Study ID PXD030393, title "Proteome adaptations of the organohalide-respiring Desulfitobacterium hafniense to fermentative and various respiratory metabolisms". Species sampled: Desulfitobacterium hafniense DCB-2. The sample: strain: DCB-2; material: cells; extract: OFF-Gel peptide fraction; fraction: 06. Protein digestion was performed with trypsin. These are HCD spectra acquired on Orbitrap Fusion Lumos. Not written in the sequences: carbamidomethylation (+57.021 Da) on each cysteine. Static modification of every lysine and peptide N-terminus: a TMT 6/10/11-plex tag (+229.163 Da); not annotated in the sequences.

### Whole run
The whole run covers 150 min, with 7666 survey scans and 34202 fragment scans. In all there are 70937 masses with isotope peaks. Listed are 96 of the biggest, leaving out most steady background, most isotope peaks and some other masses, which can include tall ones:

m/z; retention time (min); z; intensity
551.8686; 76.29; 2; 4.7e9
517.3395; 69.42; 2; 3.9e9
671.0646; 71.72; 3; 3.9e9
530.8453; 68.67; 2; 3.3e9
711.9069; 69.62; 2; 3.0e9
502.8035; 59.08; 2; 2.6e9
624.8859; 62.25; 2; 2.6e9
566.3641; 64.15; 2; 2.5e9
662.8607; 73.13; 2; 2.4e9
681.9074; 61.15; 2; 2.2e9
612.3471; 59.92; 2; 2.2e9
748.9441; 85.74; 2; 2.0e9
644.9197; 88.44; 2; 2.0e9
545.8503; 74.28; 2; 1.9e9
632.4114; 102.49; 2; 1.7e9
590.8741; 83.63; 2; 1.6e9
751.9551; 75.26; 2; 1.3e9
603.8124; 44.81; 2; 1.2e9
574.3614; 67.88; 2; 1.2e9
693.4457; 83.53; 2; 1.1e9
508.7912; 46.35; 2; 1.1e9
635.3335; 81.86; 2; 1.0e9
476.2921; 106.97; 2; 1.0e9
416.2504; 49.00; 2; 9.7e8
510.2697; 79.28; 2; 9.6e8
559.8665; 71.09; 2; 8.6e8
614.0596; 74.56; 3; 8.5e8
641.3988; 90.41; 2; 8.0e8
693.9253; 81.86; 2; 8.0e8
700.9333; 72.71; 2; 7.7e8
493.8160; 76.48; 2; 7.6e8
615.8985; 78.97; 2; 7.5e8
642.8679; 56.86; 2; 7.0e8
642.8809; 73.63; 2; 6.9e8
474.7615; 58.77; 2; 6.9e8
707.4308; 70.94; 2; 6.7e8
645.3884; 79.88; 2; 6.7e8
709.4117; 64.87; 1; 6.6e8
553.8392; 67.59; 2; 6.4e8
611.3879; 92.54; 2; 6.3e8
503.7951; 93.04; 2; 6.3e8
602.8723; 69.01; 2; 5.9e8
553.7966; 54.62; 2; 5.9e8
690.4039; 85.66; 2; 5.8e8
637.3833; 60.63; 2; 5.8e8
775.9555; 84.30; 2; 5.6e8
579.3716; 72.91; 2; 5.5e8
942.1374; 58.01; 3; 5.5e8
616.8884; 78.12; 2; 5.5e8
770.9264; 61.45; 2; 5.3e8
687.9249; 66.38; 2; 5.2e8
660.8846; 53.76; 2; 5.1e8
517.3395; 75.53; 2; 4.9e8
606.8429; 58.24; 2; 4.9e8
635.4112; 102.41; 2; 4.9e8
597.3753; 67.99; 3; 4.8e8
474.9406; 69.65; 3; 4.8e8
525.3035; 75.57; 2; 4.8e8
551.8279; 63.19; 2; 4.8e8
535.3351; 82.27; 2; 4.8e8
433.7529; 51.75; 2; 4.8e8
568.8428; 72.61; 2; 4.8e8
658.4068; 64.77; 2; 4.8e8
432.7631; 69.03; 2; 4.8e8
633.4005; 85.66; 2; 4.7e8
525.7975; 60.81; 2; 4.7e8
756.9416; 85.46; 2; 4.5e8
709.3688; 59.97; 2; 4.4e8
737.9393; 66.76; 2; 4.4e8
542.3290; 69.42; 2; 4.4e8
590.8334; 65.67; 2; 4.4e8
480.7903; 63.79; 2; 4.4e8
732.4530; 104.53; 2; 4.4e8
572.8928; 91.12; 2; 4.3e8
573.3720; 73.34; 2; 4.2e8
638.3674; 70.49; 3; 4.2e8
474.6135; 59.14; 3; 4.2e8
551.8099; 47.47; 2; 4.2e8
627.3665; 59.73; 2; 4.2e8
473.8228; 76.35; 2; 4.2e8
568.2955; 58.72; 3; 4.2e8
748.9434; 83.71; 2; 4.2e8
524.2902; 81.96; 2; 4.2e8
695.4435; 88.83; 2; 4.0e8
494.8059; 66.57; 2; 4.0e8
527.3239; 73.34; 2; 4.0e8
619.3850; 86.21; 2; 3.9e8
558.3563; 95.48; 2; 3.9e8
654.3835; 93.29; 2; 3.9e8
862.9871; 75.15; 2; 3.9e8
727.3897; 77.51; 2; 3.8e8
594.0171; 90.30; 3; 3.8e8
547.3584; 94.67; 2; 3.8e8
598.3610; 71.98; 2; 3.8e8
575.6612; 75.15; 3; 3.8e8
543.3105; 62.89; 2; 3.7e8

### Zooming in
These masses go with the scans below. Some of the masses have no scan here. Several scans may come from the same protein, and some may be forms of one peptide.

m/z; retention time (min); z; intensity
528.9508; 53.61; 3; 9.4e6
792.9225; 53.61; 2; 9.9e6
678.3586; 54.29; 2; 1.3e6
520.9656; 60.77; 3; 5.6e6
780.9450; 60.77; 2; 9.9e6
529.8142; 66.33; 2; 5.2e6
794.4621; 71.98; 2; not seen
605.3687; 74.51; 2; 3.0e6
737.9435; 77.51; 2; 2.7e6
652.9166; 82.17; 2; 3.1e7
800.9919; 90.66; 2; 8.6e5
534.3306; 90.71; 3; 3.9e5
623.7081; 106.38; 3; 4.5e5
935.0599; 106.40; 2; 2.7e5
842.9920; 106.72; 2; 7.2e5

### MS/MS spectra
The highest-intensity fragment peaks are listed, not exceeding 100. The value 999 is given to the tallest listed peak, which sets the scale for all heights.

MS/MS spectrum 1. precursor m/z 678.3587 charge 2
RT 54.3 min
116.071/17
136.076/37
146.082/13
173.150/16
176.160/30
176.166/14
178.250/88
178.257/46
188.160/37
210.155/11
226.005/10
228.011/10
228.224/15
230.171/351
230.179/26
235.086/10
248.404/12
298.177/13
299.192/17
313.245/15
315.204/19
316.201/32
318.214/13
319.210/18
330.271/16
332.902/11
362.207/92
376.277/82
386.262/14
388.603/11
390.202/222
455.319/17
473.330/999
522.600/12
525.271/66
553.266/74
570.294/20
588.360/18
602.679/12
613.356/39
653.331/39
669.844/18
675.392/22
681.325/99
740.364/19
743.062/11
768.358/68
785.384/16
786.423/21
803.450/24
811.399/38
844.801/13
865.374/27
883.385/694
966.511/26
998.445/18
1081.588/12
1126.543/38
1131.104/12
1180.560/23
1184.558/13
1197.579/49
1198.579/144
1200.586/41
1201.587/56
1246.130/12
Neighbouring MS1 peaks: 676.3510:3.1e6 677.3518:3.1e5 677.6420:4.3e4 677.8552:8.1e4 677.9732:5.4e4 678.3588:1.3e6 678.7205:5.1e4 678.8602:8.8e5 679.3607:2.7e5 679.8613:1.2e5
Call: CYQSDPK (prob. 0.99)
Fragment assignments: immonium Y 136.08 | intact tag 230.17 | a1 362.21 | y1 376.28 | b1 390.20 | y2-H2O 455.32 | y2 473.33 | a2 525.27 | b2 553.27 | y3 588.36 | a3 653.33 | precursor-NH3++ 669.84 | y4 675.39 | b3 681.33 | a4 740.36 | b4 768.36 | y5-NH3 786.42 | y5 803.45 | b5-H2O 865.37 | b5 883.39 | y6 966.51

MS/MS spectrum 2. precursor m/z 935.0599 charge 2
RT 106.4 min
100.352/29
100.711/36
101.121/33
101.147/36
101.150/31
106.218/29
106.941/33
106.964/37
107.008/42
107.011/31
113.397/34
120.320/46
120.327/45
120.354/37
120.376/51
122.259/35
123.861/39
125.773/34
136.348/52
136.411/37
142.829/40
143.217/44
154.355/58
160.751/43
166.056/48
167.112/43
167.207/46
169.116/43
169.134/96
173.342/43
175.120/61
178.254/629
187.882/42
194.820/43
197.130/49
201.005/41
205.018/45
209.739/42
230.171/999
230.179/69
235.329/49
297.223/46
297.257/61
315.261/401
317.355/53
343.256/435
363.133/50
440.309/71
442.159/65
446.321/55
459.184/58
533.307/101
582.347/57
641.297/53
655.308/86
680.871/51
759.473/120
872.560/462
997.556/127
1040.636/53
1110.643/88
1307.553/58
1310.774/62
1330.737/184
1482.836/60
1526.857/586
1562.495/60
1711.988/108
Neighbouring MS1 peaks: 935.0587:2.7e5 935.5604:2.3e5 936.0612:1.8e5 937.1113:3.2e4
Call: LPVTQNDILIGTISR (prob. 0.99)
Fragment assignments: y1 175.12 | intact tag 230.17 | a1 315.26 | b1 343.26 | b2 440.31 | internal TQND 459.18 | y5 533.31 | internal PVTQND 655.31 | y7 759.47 | y8 872.56 | b7 997.56 | b8 1110.64 | y12 1330.74 | y14 1526.86

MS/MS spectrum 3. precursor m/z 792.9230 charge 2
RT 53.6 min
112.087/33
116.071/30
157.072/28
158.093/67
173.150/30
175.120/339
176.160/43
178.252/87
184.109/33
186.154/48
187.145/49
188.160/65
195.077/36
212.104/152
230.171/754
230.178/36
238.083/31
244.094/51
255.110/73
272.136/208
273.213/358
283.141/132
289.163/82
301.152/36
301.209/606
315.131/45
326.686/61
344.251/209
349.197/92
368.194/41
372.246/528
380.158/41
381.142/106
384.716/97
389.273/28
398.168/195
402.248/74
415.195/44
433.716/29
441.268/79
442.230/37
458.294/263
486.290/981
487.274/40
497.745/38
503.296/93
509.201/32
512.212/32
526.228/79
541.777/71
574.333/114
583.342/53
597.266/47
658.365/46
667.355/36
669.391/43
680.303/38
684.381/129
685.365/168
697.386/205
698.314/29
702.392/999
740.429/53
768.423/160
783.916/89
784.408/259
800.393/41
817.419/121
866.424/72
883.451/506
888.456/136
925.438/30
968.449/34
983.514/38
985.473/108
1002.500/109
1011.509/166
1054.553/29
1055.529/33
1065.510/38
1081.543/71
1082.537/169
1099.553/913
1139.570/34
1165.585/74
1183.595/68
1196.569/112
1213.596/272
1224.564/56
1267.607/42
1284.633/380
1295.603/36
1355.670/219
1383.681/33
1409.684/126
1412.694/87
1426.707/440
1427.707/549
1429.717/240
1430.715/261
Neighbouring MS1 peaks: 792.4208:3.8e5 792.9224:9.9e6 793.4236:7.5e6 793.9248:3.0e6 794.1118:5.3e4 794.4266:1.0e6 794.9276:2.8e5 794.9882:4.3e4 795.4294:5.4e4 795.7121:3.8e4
Call: AANPNADQATLNR (prob. 0.99)
Fragment assignments: immonium R-NH3 112.09 | y1-NH3 158.09 | y1 175.12 | internal NP-CO 184.11 | internal NP 212.10 | intact tag 230.17 | internal DQ 244.09 | y2-NH3 272.14 | a1 273.21 | internal ANP 283.14 | y2 289.16 | internal QAT 301.15 | b1 301.21 | internal ADQ 315.13 | a2 344.25 | b2 372.25 | internal PNAD 398.17 | y3 402.25 | a3 458.29 | b3 486.29 | y4 503.30 | internal PNADQ 526.23 | y5 574.33 | b4 583.34 | internal PNADQA 597.27 | a5 669.39 | y6-H2O 684.38 | y6-NH3 685.37 | b5 697.39 | y6 702.39 | a6 740.43 | b6 768.42 | precursor-H2O++ 783.92 | precursor-NH3++ 784.41 | y7-NH3 800.39 | y7 817.42 | b7-NH3 866.42 | b7 883.45 | y8 888.46 | a8 983.51 | y9-NH3 985.47 | y9 1002.50 | b8 1011.51 | y10-H2O 1081.54 | y10 1099.55 | b10-H2O 1165.59 | b10 1183.60 | y11-NH3 1196.57 | y11 1213.60 | y12-NH3 1267.61 | y12 1284.63

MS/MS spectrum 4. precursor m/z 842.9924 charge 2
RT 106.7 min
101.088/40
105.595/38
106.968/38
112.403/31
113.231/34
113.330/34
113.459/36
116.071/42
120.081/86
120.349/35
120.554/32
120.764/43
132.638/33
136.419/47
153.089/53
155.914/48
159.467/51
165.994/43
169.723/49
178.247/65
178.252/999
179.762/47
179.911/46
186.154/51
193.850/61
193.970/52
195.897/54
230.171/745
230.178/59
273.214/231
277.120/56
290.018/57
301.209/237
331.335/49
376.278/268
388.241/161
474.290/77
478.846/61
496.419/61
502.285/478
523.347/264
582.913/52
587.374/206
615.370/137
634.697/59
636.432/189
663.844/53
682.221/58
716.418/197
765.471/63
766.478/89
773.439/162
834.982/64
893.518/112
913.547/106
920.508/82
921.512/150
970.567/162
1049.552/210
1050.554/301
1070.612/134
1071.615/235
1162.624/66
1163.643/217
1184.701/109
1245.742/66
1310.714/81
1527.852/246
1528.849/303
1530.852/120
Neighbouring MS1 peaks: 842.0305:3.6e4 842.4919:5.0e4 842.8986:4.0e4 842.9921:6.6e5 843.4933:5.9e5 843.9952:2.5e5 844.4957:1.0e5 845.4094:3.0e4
Call: ASNITGFELFK (prob. 0.99)
Fragment assignments: immonium F 120.08 | intact tag 230.17 | a1 273.21 | b1 301.21 | y1 376.28 | b2 388.24 | a3 474.29 | b3 502.29 | y2 523.35 | a4 587.37 | b4 615.37 | y3 636.43 | b5 716.42 | y4 765.47 | b6 773.44 | b7 920.51 | b8 1049.55 | y7 1070.61

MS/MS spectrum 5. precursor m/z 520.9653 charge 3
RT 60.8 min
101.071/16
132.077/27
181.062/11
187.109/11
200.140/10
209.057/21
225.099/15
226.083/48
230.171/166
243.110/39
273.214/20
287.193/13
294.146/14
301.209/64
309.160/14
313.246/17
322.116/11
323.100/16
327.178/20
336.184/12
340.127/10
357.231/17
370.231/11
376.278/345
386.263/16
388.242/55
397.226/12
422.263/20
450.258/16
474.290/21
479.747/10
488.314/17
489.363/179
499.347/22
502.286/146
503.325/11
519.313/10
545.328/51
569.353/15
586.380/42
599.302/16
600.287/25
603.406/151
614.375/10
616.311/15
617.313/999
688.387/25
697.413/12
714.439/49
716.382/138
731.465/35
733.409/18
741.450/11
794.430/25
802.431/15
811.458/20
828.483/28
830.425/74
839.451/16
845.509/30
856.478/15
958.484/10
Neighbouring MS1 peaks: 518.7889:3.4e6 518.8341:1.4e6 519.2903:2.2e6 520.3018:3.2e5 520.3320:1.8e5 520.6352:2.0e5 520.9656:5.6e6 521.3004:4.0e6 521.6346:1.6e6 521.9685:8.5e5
Call: ASNDVNQNLK (prob. 0.99)
Fragment assignments: immonium Q 101.07 | intact tag 230.17 | internal NQ 243.11 | a1 273.21 | b1 301.21 | b2-H2O 370.23 | y1 376.28 | b2 388.24 | a3 474.29 | y2 489.36 | b3 502.29 | y3-NH3 586.38 | b4-H2O 599.30 | b4-NH3 600.29 | y3 603.41 | b4 617.31 | a5 688.39 | y4-NH3 714.44 | b5 716.38 | y4 731.47 | a6 802.43 | y5-NH3 828.48 | b6 830.43 | y5 845.51 | b7 958.48

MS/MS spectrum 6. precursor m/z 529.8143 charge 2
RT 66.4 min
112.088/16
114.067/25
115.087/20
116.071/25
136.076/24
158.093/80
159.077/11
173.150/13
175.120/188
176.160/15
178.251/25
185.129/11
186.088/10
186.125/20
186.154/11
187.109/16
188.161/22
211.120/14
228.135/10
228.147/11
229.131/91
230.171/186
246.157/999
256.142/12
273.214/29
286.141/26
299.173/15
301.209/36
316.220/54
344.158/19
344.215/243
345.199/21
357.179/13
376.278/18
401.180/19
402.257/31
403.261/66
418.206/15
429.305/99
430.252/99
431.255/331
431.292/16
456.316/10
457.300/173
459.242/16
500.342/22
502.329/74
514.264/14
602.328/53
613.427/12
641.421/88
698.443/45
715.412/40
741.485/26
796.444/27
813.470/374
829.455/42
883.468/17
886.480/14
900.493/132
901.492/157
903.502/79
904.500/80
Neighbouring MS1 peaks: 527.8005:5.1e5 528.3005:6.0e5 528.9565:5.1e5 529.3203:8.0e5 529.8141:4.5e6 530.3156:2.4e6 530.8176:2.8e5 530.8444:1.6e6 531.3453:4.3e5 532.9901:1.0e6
Call: NIALGDAR (prob. 0.99)
Fragment assignments: immonium R-NH3 112.09 | y1-NH3 158.09 | y1 175.12 | internal IA 185.13 | y2-H2O 228.15 | y2-NH3 229.13 | intact tag 230.17 | y2 246.16 | internal LGD 286.14 | a1 316.22 | y3-NH3 344.16 | b1 344.22 | internal ALGD 357.18 | y4-NH3 401.18 | y4 418.21 | a2 429.31 | b2 457.30 | a3 500.34 | y5-NH3 514.26 | y6 602.33 | a4 613.43 | b4 641.42 | b5 698.44 | y7 715.41 | b6-NH3 796.44 | b6 813.47

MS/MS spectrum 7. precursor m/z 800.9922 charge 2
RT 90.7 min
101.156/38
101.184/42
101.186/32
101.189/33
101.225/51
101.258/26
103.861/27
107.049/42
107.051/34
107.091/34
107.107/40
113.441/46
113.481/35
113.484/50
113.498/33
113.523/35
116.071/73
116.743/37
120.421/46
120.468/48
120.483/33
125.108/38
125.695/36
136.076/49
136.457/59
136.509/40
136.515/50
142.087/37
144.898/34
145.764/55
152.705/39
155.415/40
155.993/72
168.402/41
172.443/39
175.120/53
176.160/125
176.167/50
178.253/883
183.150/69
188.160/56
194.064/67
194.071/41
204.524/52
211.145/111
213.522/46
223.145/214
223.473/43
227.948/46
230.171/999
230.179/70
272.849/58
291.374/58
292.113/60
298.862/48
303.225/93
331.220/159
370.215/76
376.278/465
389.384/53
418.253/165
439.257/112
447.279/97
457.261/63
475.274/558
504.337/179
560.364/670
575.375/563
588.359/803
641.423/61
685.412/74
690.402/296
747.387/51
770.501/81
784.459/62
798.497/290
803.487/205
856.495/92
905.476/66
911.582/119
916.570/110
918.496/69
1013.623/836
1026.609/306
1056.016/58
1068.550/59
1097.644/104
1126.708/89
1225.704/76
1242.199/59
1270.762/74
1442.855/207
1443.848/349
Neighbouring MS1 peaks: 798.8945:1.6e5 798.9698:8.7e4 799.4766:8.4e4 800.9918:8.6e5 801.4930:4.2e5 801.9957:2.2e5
Call: TSGLPIIDAQK (prob. 0.99)
Fragment assignments: internal LP-CO 183.15 | internal LP 211.15 | intact tag 230.17 | a1 303.23 | b1 331.22 | y1 376.28 | b2 418.25 | internal PIID 439.26 | a3 447.28 | b3-H2O 457.26 | b3 475.27 | y2 504.34 | a4 560.36 | y3 575.38 | b4 588.36 | b5 685.41 | y4 690.40 | a6 770.50 | b6 798.50 | y5 803.49 | b7 911.58 | y6 916.57 | y7 1013.62 | b8 1026.61 | b9 1097.64 | y8 1126.71 | b10 1225.70 | y10 1270.76

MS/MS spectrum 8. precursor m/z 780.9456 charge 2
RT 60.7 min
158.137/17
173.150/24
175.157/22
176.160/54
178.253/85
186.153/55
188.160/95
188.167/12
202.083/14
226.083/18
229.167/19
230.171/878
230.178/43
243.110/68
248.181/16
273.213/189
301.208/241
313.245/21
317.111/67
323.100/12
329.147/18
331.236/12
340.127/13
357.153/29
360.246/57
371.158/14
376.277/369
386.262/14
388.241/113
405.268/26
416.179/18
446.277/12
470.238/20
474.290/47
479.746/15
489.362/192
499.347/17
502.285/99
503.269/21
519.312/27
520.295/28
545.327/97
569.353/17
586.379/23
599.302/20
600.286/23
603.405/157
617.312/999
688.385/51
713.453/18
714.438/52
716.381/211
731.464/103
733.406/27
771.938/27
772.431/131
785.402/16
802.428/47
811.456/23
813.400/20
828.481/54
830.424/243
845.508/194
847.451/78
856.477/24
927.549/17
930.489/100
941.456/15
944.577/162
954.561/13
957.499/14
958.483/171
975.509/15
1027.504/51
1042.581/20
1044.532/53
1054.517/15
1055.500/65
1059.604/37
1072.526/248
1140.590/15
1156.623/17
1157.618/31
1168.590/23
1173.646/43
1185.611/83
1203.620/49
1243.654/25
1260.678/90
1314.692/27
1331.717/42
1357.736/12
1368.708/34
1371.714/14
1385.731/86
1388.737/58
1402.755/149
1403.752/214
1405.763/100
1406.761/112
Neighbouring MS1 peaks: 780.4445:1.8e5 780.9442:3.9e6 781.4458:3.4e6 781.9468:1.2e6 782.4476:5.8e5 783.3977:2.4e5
The same neutral mass as scan 5, at another charge and at about the same time. Recurring here: that scan's b5, b6, b7, y1, y2, y3, y4 and y5.
Call: ASNDVNQNLK (prob. 0.99)
Fragment assignments: internal SN 202.08 | intact tag 230.17 | internal NQ 243.11 | a1 273.21 | b1 301.21 | internal SND 317.11 | internal NDV 329.15 | internal NQN 357.15 | a2 360.25 | y1 376.28 | b2 388.24 | internal SNDV 416.18 | internal NQNL 470.24 | a3 474.29 | y2 489.36 | b3 502.29 | y3-NH3 586.38 | b4-H2O 599.30 | b4-NH3 600.29 | y3 603.41 | b4 617.31 | a5 688.39 | y4-H2O 713.45 | y4-NH3 714.44 | b5 716.38 | y4 731.46 | precursor-H2O++ 771.94 | precursor-NH3++ 772.43 | a6 802.43 | b6-NH3 813.40 | y5-NH3 828.48 | b6 830.42 | y5 845.51 | y6-NH3 927.55 | a7 930.49 | b7-NH3 941.46 | y6 944.58 | b7 958.48 | y7-NH3 1042.58 | a8 1044.53 | b8-H2O 1054.52 | b8-NH3 1055.50 | y7 1059.60 | b8 1072.53 | y8-NH3 1156.62 | a9 1157.62 | b9-NH3 1168.59 | y8 1173.65 | b9 1185.61 | y9-NH3 1243.65 | y9 1260.68

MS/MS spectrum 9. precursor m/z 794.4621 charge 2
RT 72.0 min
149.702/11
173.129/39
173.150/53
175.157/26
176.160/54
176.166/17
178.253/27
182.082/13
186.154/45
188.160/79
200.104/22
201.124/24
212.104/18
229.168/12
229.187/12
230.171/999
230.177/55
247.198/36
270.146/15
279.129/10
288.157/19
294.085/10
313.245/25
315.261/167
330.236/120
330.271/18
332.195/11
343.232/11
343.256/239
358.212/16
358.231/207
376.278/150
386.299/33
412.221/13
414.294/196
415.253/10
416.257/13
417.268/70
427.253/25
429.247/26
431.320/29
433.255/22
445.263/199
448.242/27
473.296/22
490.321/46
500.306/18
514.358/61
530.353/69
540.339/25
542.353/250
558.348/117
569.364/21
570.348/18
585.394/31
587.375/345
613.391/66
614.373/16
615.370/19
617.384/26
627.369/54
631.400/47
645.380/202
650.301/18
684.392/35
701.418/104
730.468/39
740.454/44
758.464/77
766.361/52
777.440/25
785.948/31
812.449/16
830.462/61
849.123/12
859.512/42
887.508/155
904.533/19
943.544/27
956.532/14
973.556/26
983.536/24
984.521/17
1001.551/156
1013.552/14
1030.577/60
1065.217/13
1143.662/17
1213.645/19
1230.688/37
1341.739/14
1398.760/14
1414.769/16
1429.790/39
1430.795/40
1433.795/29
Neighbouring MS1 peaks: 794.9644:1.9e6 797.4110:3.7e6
Call: QSLSLENPNK (prob. 0.99)
Fragment assignments: internal SL-CO 173.13 | internal SL 201.12 | internal NP 212.10 | intact tag 230.17 | internal SLS-H2O 270.15 | internal SLS 288.16 | a1 330.24 | b1 358.23 | y1 376.28 | a2 417.27 | b2-H2O 427.25 | b2 445.26 | y2-NH3 473.30 | y2 490.32 | a3 530.35 | b3-H2O 540.34 | b3 558.35 | y3-H2O 569.36 | y3-NH3 570.35 | y3 587.38 | a4 617.38 | b4-H2O 627.37 | b4 645.38 | y4-NH3 684.39 | y4 701.42 | a5 730.47 | b5-H2O 740.45 | b5 758.46 | precursor-NH3++ 785.95 | y5-H2O 812.45 | y5 830.46 | a6 859.51 | b6 887.51 | y6 943.54 | a7 973.56 | b7-H2O 983.54 | b7-NH3 984.52 | b7 1001.55 | y7-NH3 1013.55 | y7 1030.58 | y8 1143.66 | y9 1230.69

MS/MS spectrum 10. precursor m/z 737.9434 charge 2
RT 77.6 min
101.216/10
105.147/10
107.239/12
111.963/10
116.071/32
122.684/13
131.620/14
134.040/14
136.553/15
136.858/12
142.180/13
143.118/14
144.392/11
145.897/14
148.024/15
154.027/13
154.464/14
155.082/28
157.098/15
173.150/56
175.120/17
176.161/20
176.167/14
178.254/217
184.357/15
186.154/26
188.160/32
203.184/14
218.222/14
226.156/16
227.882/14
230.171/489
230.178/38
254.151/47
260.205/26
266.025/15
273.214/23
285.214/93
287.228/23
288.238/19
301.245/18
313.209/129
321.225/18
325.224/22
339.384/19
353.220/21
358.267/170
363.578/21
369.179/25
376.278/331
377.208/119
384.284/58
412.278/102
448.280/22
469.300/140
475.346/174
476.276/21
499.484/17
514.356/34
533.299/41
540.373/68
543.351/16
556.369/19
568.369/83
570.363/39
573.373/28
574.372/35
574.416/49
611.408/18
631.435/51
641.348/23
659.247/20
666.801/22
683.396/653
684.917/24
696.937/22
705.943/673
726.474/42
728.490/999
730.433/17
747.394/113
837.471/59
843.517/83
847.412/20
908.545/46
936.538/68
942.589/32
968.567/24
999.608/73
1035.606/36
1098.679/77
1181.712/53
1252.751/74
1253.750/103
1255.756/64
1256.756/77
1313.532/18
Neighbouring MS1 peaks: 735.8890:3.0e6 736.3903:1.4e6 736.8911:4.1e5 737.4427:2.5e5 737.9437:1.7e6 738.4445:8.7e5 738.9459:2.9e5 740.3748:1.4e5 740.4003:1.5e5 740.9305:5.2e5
Call: M[Oxidation]VGVDPGVVK (prob. 0.99)
Fragment assignments: intact tag 230.17 | internal PGV 254.15 | internal PGVV 353.22 | y1-H2O 358.27 | internal GVDP 369.18 | y1 376.28 | b1 377.21 | b2-CH4SO 412.28 | a2 448.28 | b3-CH4SO 469.30 | y2 475.35 | b2 476.28 | b3 533.30 | b4-CH4SO 568.37 | y3 574.42 | y4 631.44 | b5-CH4SO 683.40 | precursor-CH4SO++ 705.94 | y5 728.49 | b5 747.39 | b7-CH4SO 837.47 | y6 843.52 | b8-CH4SO 936.54 | y7 942.59 | y8 999.61 | b9-CH4SO 1035.61 | y9 1098.68

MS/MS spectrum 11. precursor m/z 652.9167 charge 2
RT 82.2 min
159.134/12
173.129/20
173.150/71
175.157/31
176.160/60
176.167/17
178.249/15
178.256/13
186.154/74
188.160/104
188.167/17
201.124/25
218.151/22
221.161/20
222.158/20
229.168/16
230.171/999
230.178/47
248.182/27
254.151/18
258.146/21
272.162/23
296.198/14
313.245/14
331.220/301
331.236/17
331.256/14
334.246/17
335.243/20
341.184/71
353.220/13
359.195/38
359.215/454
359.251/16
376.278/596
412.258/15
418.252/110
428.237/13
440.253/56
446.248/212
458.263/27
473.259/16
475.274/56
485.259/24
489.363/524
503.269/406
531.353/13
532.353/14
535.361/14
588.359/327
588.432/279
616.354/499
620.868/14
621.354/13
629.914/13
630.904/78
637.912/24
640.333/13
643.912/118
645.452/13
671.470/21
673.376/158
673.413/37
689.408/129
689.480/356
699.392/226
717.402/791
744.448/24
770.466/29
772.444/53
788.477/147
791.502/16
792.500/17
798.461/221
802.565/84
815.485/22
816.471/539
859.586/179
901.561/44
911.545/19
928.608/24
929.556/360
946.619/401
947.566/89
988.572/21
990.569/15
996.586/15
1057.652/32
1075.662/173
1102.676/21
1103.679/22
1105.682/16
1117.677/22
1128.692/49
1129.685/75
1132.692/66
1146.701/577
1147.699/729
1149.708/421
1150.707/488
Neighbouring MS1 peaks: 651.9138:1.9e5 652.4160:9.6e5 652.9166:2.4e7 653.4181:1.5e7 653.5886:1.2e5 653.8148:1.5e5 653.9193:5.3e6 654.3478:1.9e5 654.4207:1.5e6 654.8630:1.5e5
Call: ESGLTVLK (prob. 0.99)
Fragment assignments: internal TV-CO 173.13 | internal TV 201.12 | intact tag 230.17 | internal GLT-H2O 254.15 | internal SGL 258.15 | internal GLT 272.16 | a1 331.22 | internal SGLT 359.20 | b1 359.22 | y1-NH3 359.25 | y1 376.28 | a2 418.25 | b2-H2O 428.24 | b2 446.25 | a3 475.27 | b3-H2O 485.26 | y2 489.36 | b3 503.27 | a4 588.36 | y3 588.43 | b4 616.35 | precursor-H2O++ 643.91 | y4-H2O 671.47 | a5 689.41 | y4 689.48 | b5-H2O 699.39 | b5 717.40 | a6 788.48 | b6-H2O 798.46 | y5 802.57 | b6 816.47 | y6 859.59 | a7 901.56 | b7-H2O 911.55 | y7-H2O 928.61 | b7 929.56 | y7 946.62

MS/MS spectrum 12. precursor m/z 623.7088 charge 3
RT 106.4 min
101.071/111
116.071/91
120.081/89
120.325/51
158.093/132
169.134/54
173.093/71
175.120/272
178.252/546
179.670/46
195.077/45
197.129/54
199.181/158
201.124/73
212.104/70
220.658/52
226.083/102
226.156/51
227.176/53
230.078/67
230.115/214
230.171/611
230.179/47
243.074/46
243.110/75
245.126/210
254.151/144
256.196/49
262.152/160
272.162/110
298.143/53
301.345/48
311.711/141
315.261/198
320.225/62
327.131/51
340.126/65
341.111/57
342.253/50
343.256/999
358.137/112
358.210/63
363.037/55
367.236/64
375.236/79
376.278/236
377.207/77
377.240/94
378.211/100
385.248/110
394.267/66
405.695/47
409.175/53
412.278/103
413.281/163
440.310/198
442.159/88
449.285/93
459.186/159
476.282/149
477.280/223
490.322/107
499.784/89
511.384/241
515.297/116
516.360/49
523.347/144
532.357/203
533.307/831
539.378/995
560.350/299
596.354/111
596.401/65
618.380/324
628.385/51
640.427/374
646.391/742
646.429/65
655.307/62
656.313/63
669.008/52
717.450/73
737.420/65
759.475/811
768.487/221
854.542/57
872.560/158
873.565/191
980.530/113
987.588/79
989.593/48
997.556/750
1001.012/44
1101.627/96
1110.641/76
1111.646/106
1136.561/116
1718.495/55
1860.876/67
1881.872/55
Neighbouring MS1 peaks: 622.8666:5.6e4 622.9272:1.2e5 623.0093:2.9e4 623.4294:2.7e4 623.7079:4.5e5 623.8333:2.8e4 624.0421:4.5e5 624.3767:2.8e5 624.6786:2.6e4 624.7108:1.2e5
Same neutral mass as scan 2, in a different charge state and at about the same time. Recurring here: that scan's b1, b2, b7, b8, y1, y5, y7 and y8.
Call: LPVTQNDILIGTISR (prob. 0.99)
Fragment assignments: immonium Q 101.07 | y1-NH3 158.09 | internal PV-CO 169.13 | y1 175.12 | internal PV 197.13 | internal IL-CO 199.18 | internal VT 201.12 | internal TQ-H2O 212.10 | internal IL 227.18 | internal ND 230.08 | internal TQ 230.12 | intact tag 230.17 | internal QN 243.11 | y2-NH3 245.13 | internal IGT-H2O 254.15 | y2 262.15 | internal IGT 272.16 | a1 315.26 | b1 343.26 | internal QND 358.14 | y3-NH3 358.21 | y3 375.24 | internal LIGT 385.25 | b2 440.31 | internal TQND 459.19 | y4 476.28 | a3 511.38 | y5-H2O 515.30 | y5 533.31 | b3 539.38 | y6-H2O 628.39 | b4 640.43 | y6 646.39 | internal PVTQND 655.31 | y7 759.48 | b5 768.49 | y8-H2O 854.54 | y8 872.56 | b7-NH3 980.53 | y9 987.59 | b7 997.56 | y10 1101.63 | b8 1110.64

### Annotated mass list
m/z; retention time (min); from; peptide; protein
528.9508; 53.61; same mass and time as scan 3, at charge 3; AANPNADQATLNR; Glycosyl transferase family 2 (B8FTU6)
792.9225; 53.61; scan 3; AANPNADQATLNR; Glycosyl transferase family 2 (B8FTU6)
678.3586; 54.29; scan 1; CYQSDPK; Glycosyl transferase family 2 (B8FTU6)
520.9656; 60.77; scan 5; ASNDVNQNLK; Polyprenyl synthetase (B8G2M9)
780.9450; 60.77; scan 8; ASNDVNQNLK; Polyprenyl synthetase (B8G2M9)
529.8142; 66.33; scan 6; NIALGDAR; Transcriptional regulator, Crp/Fnr family (B8FWH5)
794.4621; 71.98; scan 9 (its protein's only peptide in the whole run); QSLSLENPNK; surE (rests on one peptide)
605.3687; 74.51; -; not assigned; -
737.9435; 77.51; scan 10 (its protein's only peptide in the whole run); M[Oxidation]VGVDPGVVK; Asp/Glu/hydantoin racemase (B8G0V0) (rests on one peptide)
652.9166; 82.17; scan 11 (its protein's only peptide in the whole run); ESGLTVLK; Flavin reductase like domain-containing protein (B8FV63) (rests on one peptide)
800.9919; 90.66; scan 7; TSGLPIIDAQK; Drug resistance transporter, EmrB/QacA subfamily (B8FPR8)
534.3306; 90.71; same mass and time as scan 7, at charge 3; TSGLPIIDAQK; Drug resistance transporter, EmrB/QacA subfamily (B8FPR8)
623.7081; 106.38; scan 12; LPVTQNDILIGTISR; Drug resistance transporter, EmrB/QacA subfamily (B8FPR8)
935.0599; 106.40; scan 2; LPVTQNDILIGTISR; Drug resistance transporter, EmrB/QacA subfamily (B8FPR8)
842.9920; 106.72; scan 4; ASNITGFELFK; Transcriptional regulator, Crp/Fnr family (B8FWH5)

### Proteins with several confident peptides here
- Scans 1 and 3: 2 peptides of Glycosyl transferase family 2 (Dhaf_4180, B8FTU6). These scans cover residues 146-152 and 481-493 of its 506 residues.
- Scans 2, 7 and 12: 2 peptides of Drug resistance transporter, EmrB/QacA subfamily (Dhaf_1686, B8FPR8). These scans cover residues 498-508 and 589-603 of its 620 residues.
- Scans 4 and 6: 2 peptides of Transcriptional regulator, Crp/Fnr family (Dhaf_2762, B8FWH5). These scans cover residues 2-12 and 144-151 of its 234 residues.